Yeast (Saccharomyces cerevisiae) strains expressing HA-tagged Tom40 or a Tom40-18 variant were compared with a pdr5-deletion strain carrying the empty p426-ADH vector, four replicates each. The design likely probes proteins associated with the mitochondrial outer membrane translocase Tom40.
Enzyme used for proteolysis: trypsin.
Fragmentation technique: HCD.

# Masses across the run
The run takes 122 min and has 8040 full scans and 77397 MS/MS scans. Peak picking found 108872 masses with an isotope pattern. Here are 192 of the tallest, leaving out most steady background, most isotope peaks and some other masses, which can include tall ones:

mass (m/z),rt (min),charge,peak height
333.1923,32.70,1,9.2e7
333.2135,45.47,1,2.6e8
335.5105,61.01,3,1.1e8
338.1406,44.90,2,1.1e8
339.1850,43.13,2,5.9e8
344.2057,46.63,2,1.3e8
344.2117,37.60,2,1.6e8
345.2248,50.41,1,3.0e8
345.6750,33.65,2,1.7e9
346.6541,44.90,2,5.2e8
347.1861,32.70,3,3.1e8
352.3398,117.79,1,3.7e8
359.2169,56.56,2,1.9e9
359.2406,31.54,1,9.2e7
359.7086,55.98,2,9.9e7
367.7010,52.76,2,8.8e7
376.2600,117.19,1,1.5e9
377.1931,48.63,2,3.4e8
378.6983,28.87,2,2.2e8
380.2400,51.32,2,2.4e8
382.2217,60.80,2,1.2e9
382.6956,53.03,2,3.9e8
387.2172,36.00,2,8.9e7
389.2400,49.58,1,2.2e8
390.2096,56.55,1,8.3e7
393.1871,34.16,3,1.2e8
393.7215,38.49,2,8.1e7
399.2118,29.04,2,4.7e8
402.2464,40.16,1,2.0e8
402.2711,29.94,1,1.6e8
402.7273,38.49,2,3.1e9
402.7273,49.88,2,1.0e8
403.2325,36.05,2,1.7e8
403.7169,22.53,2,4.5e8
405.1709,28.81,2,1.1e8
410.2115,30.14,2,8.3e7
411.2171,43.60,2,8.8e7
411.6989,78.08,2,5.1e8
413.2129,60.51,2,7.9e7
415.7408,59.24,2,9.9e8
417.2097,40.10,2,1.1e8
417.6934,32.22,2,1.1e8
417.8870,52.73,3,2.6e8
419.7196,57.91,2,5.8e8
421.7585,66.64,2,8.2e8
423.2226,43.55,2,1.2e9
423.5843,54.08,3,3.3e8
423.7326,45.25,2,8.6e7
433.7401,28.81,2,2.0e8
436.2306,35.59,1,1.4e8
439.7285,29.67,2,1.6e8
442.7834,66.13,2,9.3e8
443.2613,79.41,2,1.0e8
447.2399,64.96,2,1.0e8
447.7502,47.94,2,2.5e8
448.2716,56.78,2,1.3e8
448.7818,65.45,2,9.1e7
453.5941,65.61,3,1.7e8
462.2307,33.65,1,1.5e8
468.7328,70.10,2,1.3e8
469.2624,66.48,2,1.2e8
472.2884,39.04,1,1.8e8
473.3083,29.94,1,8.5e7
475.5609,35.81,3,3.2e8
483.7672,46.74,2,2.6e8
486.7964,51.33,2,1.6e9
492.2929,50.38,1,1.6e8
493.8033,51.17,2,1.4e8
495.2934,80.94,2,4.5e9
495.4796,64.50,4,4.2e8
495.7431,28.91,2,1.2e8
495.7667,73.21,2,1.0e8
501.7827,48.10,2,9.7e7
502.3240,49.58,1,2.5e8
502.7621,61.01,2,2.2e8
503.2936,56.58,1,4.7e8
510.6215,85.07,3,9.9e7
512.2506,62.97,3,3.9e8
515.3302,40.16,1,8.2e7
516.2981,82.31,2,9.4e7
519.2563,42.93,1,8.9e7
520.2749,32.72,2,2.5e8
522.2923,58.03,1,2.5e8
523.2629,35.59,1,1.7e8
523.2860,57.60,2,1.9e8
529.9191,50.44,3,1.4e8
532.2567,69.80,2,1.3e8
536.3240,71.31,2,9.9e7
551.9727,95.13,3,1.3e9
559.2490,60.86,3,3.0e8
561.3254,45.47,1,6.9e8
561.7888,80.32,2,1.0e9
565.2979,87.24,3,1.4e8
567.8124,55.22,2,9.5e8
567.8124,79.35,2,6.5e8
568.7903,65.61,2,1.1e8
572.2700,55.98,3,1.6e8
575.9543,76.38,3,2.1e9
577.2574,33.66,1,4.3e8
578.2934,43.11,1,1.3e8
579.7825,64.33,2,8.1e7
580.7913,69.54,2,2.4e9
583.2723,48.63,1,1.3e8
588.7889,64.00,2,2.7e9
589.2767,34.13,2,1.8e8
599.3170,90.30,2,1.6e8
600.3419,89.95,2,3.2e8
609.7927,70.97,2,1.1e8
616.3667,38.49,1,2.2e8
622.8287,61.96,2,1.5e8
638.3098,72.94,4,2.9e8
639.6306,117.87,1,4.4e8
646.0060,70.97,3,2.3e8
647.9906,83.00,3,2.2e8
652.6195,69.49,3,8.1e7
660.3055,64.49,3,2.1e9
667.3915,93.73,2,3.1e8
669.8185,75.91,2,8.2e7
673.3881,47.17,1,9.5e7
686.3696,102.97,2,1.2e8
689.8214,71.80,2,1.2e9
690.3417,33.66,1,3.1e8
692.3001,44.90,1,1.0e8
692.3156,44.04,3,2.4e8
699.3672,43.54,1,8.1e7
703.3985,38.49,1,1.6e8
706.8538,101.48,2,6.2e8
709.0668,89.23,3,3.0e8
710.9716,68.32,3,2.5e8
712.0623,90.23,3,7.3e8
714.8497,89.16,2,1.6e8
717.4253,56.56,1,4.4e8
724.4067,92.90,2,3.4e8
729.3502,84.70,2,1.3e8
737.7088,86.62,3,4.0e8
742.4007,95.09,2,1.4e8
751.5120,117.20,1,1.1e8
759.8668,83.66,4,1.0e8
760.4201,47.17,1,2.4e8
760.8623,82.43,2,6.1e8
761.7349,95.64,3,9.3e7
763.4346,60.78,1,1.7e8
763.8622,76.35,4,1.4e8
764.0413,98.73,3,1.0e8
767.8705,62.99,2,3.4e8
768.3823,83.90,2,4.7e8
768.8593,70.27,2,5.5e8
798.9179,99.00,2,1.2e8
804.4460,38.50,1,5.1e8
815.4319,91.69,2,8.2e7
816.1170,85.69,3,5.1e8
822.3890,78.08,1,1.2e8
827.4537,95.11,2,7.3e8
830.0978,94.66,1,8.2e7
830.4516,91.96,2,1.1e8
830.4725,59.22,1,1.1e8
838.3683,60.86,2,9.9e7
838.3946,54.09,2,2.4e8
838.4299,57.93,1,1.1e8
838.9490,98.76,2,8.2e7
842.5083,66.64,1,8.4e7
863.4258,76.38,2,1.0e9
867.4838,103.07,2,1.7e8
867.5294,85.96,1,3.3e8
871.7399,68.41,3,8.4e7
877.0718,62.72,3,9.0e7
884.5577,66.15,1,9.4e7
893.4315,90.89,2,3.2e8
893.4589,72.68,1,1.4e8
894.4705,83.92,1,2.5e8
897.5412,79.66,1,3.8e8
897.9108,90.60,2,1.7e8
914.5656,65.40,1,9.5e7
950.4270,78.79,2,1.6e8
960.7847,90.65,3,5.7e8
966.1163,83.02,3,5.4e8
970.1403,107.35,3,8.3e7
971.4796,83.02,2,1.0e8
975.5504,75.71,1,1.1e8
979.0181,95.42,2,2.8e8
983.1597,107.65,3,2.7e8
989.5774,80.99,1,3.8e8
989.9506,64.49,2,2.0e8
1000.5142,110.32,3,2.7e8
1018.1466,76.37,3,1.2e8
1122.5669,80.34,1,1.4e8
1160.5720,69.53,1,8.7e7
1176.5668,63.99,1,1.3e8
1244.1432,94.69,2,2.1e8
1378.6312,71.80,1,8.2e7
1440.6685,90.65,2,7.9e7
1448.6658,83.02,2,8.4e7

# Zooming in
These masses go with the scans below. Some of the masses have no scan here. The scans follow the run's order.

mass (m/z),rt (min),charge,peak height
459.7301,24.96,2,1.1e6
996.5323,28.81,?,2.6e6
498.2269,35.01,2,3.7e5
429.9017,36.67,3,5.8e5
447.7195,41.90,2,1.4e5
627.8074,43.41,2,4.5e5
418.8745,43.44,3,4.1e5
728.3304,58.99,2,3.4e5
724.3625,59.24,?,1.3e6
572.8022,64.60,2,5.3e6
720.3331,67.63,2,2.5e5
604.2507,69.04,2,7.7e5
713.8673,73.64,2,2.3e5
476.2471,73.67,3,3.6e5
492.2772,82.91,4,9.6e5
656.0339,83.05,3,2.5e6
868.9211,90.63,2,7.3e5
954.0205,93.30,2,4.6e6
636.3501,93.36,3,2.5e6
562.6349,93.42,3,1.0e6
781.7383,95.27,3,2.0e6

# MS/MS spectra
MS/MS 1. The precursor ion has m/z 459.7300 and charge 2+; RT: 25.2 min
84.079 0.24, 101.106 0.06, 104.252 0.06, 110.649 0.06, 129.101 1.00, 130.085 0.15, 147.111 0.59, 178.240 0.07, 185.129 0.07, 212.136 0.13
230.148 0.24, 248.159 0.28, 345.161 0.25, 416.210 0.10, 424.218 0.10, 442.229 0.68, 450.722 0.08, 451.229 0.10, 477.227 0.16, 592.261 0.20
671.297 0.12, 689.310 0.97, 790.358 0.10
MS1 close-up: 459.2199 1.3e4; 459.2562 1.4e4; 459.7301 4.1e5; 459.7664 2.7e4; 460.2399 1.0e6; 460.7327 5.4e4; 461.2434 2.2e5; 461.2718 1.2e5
Ion assignments: 101.106: a(1); 129.101: y(1)-18; 130.085: y(1)-17; 147.111: y(1); 212.136: b(2)-18; 230.148: b(2); 345.161: y(7)^2+; 424.218: b(4)-18; 442.229: b(4); 450.722: precursor-18^2+; 477.227: y(5); 592.261: y(6); 671.297: y(7)-18; 689.310: y(7); 790.358: y(8)
Putative peptide: KTPN(+0.98)GEGSK
Confidence in the match: 0.98

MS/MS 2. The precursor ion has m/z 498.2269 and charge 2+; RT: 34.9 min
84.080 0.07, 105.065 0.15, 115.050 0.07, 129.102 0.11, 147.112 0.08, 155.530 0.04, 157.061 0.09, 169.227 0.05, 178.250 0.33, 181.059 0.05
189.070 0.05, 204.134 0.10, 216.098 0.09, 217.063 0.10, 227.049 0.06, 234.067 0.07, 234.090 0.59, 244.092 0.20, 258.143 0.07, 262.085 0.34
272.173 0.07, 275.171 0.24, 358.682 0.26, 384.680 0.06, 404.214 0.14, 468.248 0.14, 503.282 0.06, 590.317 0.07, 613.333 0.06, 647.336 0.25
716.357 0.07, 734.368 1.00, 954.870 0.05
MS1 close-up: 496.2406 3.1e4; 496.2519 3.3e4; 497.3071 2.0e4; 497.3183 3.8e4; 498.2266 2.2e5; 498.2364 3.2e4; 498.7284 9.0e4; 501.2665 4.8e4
Ion assignments: 84.080: immonium K-17; 129.102: y(1)-18; 147.112: y(1); 204.134: y(2); 234.090: a(2); 258.143: y(3)-17; 262.085: b(2); 275.171: y(3); 358.682: y(8)-18^2+; 404.214: y(4); 503.282: y(5); 590.317: y(6); 647.336: y(7); 716.357: y(8)-18; 734.368: y(8)
Putative peptide: SC[+71.0371]SGSVEAGK
Confidence in the match: 0.90

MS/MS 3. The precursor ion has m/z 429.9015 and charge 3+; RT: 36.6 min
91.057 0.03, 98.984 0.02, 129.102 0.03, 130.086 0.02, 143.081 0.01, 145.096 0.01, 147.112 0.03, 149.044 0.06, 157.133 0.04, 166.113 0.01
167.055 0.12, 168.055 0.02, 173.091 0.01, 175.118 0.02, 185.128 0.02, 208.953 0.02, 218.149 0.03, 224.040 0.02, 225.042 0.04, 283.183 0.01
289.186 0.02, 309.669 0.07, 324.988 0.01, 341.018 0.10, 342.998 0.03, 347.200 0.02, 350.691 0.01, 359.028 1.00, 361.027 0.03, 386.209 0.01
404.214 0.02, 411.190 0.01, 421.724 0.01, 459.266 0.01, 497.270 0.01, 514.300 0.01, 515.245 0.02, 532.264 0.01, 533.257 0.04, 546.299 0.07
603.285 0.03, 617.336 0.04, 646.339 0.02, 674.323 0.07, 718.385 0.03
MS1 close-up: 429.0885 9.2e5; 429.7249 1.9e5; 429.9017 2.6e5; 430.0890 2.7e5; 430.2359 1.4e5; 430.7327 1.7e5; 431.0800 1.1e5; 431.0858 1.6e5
Ion assignments: 129.102: b(2)^2+; 130.086: y(1)-17; 145.096: y(3)^2+; 147.112: y(1); 218.149: y(2); 289.186: y(3); 404.214: y(4); 497.270: b(4)-17; 514.300: b(4); 515.245: y(5)-18; 533.257: y(5); 646.339: y(6)
Putative peptide: KKEQQLEDAAK
Confidence in the match: 0.90
Likely interfering peptide: AATASANVR, 2+, precursor 430.73. Ions: 143.081: b(2); 175.118: y(1); 459.266: y(4); 546.299: y(5); 617.336: y(6); 718.385: y(7)

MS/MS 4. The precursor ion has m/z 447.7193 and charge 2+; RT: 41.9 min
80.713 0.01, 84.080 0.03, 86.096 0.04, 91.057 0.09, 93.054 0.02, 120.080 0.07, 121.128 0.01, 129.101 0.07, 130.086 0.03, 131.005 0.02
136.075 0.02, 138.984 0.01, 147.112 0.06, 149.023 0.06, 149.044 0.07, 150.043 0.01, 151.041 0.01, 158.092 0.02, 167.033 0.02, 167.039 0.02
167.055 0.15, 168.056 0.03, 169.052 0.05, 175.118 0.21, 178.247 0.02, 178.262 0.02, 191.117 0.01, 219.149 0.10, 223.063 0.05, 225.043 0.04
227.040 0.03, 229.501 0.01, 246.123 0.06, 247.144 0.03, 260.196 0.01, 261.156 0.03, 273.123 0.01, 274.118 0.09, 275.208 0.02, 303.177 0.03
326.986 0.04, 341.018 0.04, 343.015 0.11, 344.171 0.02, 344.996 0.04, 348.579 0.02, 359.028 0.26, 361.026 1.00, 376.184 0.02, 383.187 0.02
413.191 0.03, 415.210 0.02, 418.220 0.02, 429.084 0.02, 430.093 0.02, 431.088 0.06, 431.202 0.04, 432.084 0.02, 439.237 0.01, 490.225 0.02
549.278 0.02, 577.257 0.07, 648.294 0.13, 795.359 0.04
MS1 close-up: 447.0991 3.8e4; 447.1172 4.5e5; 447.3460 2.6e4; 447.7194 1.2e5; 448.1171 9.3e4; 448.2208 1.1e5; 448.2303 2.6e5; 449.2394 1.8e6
Ion assignments: 84.080: immonium K-17; 120.080: immonium F; 129.101: y(1)-18; 130.086: y(1)-17; 147.112: y(1); 219.149: a(2); 247.144: b(2); 261.156: y(3); 376.184: y(4); 490.225: y(5); 577.257: y(6); 648.294: y(7); 795.359: y(8)
Putative peptide: VFASNDGGK
Confidence in the match: 0.99

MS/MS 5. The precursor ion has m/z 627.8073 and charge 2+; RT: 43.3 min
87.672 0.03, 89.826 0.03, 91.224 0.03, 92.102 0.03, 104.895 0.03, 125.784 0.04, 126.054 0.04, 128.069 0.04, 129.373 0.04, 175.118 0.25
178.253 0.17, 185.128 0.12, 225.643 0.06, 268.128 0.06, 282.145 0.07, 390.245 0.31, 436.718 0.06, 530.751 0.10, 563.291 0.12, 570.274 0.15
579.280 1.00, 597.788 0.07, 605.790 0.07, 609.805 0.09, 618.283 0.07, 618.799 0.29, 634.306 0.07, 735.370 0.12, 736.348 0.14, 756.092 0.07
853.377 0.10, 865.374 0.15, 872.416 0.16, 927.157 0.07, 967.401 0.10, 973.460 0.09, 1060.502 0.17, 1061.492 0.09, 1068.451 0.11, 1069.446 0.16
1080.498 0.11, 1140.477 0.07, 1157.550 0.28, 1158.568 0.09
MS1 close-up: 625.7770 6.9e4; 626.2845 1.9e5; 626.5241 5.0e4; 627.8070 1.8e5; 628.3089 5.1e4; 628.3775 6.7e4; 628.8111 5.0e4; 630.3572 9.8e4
Ion assignments: 175.118: y(1); 282.145: b(3); 390.245: y(3); 436.718: y(7)^2+; 530.751: y(9)^2+; 570.274: y(10)-18^2+; 579.280: y(10)^2+; 618.799: precursor-18^2+; 634.306: y(5); 735.370: y(6); 865.374: b(8); 872.416: y(7); 973.460: y(8); 1060.502: y(9); 1080.498: b(10); 1157.550: y(10)
Putative peptide: PPSTHTEDSKR
Confidence in the match: 0.99

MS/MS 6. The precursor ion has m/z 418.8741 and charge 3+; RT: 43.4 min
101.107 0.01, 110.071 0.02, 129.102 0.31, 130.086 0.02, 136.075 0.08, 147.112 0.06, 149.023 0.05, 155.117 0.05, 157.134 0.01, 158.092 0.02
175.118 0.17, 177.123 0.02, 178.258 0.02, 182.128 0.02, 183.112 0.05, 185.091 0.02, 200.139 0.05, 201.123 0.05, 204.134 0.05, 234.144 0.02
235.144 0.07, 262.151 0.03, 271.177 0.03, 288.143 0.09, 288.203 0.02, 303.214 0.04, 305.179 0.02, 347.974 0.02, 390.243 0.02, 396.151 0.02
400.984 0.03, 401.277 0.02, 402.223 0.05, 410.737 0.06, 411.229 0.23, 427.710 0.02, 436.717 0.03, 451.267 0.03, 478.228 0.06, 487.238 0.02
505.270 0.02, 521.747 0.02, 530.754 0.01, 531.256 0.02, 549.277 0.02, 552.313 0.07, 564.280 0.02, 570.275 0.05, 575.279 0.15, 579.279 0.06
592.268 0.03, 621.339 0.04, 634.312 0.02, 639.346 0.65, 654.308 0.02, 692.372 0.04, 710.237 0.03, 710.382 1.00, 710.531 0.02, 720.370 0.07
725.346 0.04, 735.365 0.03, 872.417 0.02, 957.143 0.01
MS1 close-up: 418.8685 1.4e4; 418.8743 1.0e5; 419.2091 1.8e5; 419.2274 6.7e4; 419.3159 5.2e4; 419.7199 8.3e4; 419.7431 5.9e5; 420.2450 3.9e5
The same neutral mass as scan 5, at another charge and at about the same time. Recurring here: that scan's y(1), y(3), y(5), y(6), y(7), y(7)^2+, y(9)^2+ and y(10)^2+.
Ion assignments: 101.107: immonium K; 110.071: immonium H; 158.092: y(1)-17; 175.118: y(1); 303.214: y(2); 390.243: y(3); 427.710: y(7)-18^2+; 436.717: y(7)^2+; 478.228: y(8)-18^2+; 487.238: y(8)^2+; 505.270: y(4); 521.747: y(9)-18^2+; 530.754: y(9)^2+; 531.256: y(9)^2+ isotope; 570.275: y(10)-18^2+; 579.279: y(10)^2+; 634.312: y(5); 735.365: y(6); 872.417: y(7)
Putative peptide: PPSTHTEDSKR
Confidence in the match: 0.90

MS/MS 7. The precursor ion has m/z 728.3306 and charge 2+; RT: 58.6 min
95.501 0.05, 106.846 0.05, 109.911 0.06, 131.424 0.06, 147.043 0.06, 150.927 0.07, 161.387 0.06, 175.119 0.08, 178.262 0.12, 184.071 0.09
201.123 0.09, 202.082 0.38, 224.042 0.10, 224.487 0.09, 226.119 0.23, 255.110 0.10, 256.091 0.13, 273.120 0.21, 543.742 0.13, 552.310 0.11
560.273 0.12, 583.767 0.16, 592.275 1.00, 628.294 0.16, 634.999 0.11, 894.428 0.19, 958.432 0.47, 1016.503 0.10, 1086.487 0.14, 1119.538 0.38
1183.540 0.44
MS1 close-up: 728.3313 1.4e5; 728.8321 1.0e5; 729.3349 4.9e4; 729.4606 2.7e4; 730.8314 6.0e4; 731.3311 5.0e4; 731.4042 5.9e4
Ion assignments: 175.119: y(1); 184.071: b(2)-18; 202.082: b(2); 226.119: internal PQ; 255.110: b(3)-18; 256.091: b(3)-17; 273.120: b(3); 543.742: y(9)^2+; 552.310: y(4); 560.273: y(10)-64^2+; 583.767: y(10)-17^2+; 592.275: y(10)^2+; 894.428: y(8)-64; 958.432: y(8); 1086.487: y(9); 1119.538: y(10)-64; 1183.540: y(10)
Putative peptide: NSAPQN(+0.98)GM(+15.99)SYTIR
Confidence in the match: 0.90

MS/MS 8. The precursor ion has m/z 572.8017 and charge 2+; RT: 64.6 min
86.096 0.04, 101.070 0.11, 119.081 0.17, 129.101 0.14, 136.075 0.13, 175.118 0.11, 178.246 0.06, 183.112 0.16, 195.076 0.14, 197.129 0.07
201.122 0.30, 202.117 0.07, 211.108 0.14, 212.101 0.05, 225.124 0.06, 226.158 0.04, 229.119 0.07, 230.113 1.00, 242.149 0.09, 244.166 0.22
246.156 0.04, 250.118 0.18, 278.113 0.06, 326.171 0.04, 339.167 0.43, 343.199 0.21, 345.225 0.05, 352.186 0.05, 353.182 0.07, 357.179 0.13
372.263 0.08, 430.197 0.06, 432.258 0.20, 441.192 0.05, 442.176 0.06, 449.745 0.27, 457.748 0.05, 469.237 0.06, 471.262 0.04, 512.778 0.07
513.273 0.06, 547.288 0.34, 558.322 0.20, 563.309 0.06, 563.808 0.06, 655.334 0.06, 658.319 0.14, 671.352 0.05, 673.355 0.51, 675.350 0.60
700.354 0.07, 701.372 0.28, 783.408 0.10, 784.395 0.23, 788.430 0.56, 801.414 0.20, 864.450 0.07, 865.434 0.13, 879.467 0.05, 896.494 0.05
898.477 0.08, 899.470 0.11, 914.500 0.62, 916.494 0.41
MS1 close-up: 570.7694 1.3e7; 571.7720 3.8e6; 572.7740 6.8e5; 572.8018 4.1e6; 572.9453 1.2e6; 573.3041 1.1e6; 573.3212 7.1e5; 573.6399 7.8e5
Ion assignments: 86.096: immonium L/I; 101.070: immonium Q; 175.118: y(1); 201.122: a(2); 211.108: b(2)-18; 229.119: b(2); 339.167: b(3)-18; 345.225: y(3); 357.179: b(3); 432.258: y(4); 449.745: y(8)-18^2+; 547.288: y(5); 563.808: precursor-18^2+; 658.319: y(6)-17; 675.350: y(6); 788.430: y(7); 898.477: y(8)-18; 899.470: y(8)-17; 916.494: y(8)
Putative peptide: EVQLQDSGIR
Confidence in the match: 0.99

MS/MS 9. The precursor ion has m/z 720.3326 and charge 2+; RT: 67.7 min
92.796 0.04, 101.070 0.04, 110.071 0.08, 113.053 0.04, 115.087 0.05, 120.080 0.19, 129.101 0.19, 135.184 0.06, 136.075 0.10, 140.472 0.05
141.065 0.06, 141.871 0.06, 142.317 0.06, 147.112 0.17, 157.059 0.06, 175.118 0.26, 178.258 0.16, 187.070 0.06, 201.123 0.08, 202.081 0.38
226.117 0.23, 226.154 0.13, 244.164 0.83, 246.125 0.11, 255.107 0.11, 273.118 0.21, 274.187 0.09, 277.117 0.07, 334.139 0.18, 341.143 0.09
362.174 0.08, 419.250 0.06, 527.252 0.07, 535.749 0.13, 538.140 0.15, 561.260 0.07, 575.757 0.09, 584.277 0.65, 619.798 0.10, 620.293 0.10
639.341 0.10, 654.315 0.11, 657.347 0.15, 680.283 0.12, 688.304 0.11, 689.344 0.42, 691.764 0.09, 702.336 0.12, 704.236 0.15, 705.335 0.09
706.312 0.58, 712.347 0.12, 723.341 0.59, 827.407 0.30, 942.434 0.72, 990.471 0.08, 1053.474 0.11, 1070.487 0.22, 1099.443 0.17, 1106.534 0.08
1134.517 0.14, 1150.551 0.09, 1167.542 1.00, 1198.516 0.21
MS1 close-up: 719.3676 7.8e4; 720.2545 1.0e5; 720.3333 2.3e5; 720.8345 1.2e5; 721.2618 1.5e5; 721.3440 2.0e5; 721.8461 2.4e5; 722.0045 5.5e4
Against scan 7, the neutral mass is about 16.00 Da lighter. Recurring here: that scan's b(2), b(3) and y(1). Moved by the same mass, divided by the ion's charge: that scan's y(8) to 942.434, y(9) to 1070.487, y(9)^2+ to 535.749, y(10) to 1167.542, y(10)^2+ to 584.277.
Ion assignments: 101.070: immonium Q; 136.075: immonium Y; 175.118: y(1); 202.081: b(2); 255.107: b(3)-18; 273.118: b(3); 341.143: internal PQN(+0.98); 535.749: y(9)^2+; 575.757: y(10)-17^2+; 584.277: y(10)^2+; 619.798: y(11)^2+; 639.341: y(5); 654.315: y(12)-18^2+; 827.407: y(7); 942.434: y(8); 1053.474: y(9)-17; 1070.487: y(9); 1167.542: y(10)
Putative peptide: NSAPQN(+0.98)GMSYTIR
Confidence in the match: 0.99

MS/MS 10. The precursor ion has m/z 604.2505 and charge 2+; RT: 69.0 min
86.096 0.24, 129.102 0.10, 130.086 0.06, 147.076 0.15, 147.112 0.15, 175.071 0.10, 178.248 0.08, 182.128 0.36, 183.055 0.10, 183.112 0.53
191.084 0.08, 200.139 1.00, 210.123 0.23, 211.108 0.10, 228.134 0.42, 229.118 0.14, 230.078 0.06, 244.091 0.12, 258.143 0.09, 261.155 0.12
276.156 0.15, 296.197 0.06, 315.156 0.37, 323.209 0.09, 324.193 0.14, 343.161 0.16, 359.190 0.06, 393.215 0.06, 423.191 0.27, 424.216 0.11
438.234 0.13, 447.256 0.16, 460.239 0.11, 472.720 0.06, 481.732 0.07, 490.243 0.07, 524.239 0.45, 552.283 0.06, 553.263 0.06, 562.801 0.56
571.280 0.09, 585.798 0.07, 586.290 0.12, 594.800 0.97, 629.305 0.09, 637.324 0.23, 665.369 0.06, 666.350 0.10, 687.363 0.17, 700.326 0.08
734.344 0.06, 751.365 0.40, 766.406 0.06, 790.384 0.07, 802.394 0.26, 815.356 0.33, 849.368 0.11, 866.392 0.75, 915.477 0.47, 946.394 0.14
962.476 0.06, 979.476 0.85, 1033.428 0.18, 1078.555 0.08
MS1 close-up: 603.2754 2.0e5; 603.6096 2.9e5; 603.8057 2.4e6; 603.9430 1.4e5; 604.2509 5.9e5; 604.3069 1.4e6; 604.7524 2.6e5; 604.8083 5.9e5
Ion assignments: 129.102: y(1)-18; 130.086: y(1)-17; 147.076: a(2); 147.112: y(1); 175.071: b(2); 244.091: b(3)-18; 261.155: y(2); 424.216: y(3); 571.280: y(4); 700.326: y(5); 815.356: y(6); 946.394: y(7); 1033.428: y(8)
Putative peptide: SSSMDEFYNK
Confidence in the match: 0.90
Likely interfering peptide: QVLDNLTM(+15.99)EK, 2+, precursor 603.81. Ions: 228.134: b(2); 276.156: y(2); 423.191: y(3); 524.239: y(4); 637.324: y(5); 751.365: y(6); 866.392: y(7); 979.476: y(8)

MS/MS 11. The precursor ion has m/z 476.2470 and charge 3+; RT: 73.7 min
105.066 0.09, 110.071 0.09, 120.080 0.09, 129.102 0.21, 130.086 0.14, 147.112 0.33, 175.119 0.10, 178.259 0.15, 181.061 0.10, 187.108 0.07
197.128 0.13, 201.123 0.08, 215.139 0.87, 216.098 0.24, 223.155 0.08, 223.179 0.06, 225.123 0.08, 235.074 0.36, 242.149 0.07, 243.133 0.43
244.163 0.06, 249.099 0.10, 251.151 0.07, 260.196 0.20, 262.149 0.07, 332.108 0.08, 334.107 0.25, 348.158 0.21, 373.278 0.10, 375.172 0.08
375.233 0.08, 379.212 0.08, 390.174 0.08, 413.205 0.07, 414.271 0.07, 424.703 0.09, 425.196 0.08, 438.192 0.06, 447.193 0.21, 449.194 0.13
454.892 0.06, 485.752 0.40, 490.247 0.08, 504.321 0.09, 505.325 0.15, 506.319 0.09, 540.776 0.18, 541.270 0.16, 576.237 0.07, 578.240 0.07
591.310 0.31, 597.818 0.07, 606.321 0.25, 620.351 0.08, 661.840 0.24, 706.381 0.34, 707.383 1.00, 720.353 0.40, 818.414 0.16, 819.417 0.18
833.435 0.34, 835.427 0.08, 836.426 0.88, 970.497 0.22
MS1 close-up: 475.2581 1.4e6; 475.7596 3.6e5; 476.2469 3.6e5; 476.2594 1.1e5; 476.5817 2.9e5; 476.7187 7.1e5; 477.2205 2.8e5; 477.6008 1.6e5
Ion assignments: 110.071: immonium H; 175.119: y(1); 201.123: internal IS; 216.098: b(2); 223.155: internal HI-28; 242.149: internal QL; 251.151: internal HI; 262.149: y(2); 375.233: y(3); 485.752: y(8)^2+; 540.776: y(9)-18^2+; 541.270: y(9)-17^2+; 591.310: y(5); 606.321: y(10)^2+; 661.840: y(11)-17^2+; 707.383: b(6); 720.353: y(6); 818.414: b(7)-18; 833.435: y(7); 836.426: b(7); 970.497: y(8)
Putative peptide: SQLQHIESEISR
Confidence in the match: 0.99
Likely interfering peptide: IESDMLIK, 2+, precursor 474.76. Ions: 147.112: y(1); 243.133: b(2); 260.196: y(2); 373.278: y(3); 504.321: y(4); 576.237: b(5); 706.381: y(6); 835.427: y(7)

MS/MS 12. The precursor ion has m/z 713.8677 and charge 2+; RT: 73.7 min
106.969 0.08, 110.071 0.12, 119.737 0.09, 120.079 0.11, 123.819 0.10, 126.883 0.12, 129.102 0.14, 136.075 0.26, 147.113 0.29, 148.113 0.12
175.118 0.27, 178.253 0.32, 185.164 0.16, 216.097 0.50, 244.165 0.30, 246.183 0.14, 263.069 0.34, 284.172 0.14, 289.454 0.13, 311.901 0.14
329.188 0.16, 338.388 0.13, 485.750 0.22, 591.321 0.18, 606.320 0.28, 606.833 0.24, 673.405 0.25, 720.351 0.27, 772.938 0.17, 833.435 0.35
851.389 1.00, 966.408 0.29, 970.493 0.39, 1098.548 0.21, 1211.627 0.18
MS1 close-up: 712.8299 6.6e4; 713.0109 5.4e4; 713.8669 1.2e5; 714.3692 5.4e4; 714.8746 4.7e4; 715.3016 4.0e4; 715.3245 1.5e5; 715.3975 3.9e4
The same neutral mass as scan 11, at another charge and at about the same time. The peaks in common include that scan's b(2), y(1), y(6), y(7), y(8), y(8)^2+ and y(10)^2+.
Ion assignments: 110.071: immonium H; 175.118: y(1); 216.097: b(2); 485.750: y(8)^2+; 606.320: y(10)^2+; 720.351: y(6); 833.435: y(7); 970.493: y(8); 1098.548: y(9); 1211.627: y(10)
Putative peptide: SQLQHIESEISR
Confidence in the match: 0.99

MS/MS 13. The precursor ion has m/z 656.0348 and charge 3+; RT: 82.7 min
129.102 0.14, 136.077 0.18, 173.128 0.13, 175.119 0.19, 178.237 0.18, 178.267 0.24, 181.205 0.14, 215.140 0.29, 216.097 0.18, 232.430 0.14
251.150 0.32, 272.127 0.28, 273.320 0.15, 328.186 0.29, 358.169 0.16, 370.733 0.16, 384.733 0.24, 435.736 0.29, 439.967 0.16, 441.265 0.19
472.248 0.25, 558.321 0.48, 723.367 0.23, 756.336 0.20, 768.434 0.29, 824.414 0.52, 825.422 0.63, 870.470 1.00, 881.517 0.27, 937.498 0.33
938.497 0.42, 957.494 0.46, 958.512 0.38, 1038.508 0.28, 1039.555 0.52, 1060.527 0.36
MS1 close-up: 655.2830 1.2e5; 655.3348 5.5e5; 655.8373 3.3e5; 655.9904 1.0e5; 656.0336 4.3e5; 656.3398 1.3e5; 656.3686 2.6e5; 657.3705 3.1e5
Ion assignments: 175.119: y(1); 251.150: b(2); 328.186: b(6)^2+; 358.169: y(3)-17; 384.733: b(7)^2+; 435.736: y(8)^2+; 441.265: b(8)^2+; 472.248: y(4); 558.321: b(5); 870.470: y(8); 957.494: y(9)
Putative peptide: HLHGLPILQSPSLTPAER
Confidence in the match: 0.99

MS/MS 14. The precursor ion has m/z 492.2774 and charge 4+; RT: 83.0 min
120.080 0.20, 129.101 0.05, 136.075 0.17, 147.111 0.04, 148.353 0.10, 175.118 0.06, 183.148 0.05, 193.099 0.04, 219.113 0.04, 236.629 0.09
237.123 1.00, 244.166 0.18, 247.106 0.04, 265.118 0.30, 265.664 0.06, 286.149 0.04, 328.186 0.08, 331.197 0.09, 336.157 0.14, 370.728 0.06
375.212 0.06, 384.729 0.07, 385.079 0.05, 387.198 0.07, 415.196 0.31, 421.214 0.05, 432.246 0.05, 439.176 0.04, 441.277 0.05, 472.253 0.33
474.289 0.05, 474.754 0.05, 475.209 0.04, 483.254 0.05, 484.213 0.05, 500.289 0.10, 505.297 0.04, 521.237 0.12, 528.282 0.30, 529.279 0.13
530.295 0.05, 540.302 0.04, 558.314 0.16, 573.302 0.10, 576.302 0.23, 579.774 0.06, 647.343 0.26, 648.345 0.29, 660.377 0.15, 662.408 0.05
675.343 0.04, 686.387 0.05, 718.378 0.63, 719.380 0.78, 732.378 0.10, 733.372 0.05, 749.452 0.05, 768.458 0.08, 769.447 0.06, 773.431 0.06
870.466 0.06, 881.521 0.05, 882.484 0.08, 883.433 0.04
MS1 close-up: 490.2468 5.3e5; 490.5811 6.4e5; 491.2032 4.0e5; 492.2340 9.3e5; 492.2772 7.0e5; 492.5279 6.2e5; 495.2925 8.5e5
The same neutral mass as scan 13, at another charge and at about the same time. The peaks in common include scan 13's b(5), b(6)^2+, b(7)^2+, b(8)^2+, y(1), y(4) and y(8).
Ion assignments: 175.118: y(1); 236.629: y(4)^2+; 286.149: y(2)-18; 328.186: b(6)^2+; 384.729: b(7)^2+; 441.277: b(8)^2+; 472.253: y(4); 505.297: b(9)^2+; 540.302: b(5)-18; 558.314: b(5); 573.302: y(5); 686.387: y(6); 768.458: b(7); 870.466: y(8); 881.521: b(8)
Putative peptide: HLHGLPILQSPSLTPAER
Confidence in the match: 0.99

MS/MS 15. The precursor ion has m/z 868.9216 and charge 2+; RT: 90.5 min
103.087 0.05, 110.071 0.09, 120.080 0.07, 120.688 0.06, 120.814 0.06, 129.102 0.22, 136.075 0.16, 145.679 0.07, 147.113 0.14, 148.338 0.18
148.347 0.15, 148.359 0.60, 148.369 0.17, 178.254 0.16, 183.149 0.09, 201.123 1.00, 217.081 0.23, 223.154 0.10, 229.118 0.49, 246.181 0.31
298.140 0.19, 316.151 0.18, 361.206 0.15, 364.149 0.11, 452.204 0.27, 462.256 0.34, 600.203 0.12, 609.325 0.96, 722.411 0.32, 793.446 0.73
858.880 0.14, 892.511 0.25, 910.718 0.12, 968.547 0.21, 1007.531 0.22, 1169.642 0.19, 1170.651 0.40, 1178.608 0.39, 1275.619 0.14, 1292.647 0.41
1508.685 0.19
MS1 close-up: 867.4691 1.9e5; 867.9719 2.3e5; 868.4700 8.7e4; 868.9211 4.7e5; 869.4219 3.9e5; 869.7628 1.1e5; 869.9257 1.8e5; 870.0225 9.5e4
Ion assignments: 120.080: immonium F; 129.102: y(1)-18; 147.113: y(1); 201.123: a(2); 217.081: internal SE; 229.118: b(2); 246.181: y(2); 298.140: b(3)-18; 316.151: b(3); 361.206: y(3); 364.149: internal FTD; 462.256: y(4); 609.325: y(5); 722.411: y(6); 793.446: y(7); 892.511: y(8); 1007.531: y(9); 1178.608: y(11); 1275.619: y(12)-17; 1292.647: y(12)
Putative peptide: DISENGNDVAIFTDVK
Confidence in the match: 0.99

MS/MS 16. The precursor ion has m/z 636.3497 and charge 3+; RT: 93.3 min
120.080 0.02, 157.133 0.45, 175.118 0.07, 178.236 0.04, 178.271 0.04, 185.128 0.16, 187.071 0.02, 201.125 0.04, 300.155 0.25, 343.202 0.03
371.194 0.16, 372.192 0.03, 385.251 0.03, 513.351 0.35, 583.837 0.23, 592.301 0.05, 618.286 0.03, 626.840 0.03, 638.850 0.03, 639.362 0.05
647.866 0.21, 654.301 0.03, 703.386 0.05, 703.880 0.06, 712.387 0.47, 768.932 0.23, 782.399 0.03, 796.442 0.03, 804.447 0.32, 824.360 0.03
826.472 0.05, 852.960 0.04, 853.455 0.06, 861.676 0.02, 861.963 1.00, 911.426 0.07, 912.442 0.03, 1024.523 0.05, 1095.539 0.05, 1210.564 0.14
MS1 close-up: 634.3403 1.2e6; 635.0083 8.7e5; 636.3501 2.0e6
Ion assignments: 157.133: a(2); 175.118: y(1); 185.128: b(2); 187.071: internal DA; 300.155: b(3); 371.194: b(4); 385.251: y(3); 513.351: y(4); 583.837: y(10)^2+; 638.850: y(11)-18^2+; 647.866: y(11)^2+; 703.386: y(12)-18^2+; 703.880: y(12)-17^2+; 712.387: y(12)^2+; 768.932: y(13)^2+; 804.447: y(14)^2+; 826.472: y(7); 852.960: y(15)-18^2+; 853.455: y(15)-17^2+; 861.963: y(15)^2+
Putative peptide: AIDAIEQPSRPTDKPLR
Confidence in the match: 0.99

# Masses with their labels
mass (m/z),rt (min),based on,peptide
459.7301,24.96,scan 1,KTPN(+0.98)GEGSK
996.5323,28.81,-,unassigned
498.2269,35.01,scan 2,SC[+71.0371]SGSVEAGK
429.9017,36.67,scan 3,KKEQQLEDAAK
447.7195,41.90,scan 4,VFASNDGGK
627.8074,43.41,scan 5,PPSTHTEDSKR
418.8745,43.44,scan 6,PPSTHTEDSKR
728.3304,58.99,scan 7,NSAPQN(+0.98)GM(+15.99)SYTIR
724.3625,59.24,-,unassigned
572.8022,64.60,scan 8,EVQLQDSGIR
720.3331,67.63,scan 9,NSAPQN(+0.98)GMSYTIR
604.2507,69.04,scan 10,SSSMDEFYNK
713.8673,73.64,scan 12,SQLQHIESEISR
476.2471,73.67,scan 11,SQLQHIESEISR
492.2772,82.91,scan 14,HLHGLPILQSPSLTPAER
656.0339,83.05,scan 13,HLHGLPILQSPSLTPAER
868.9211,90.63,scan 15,DISENGNDVAIFTDVK
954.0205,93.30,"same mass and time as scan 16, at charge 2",AIDAIEQPSRPTDKPLR
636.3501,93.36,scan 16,AIDAIEQPSRPTDKPLR
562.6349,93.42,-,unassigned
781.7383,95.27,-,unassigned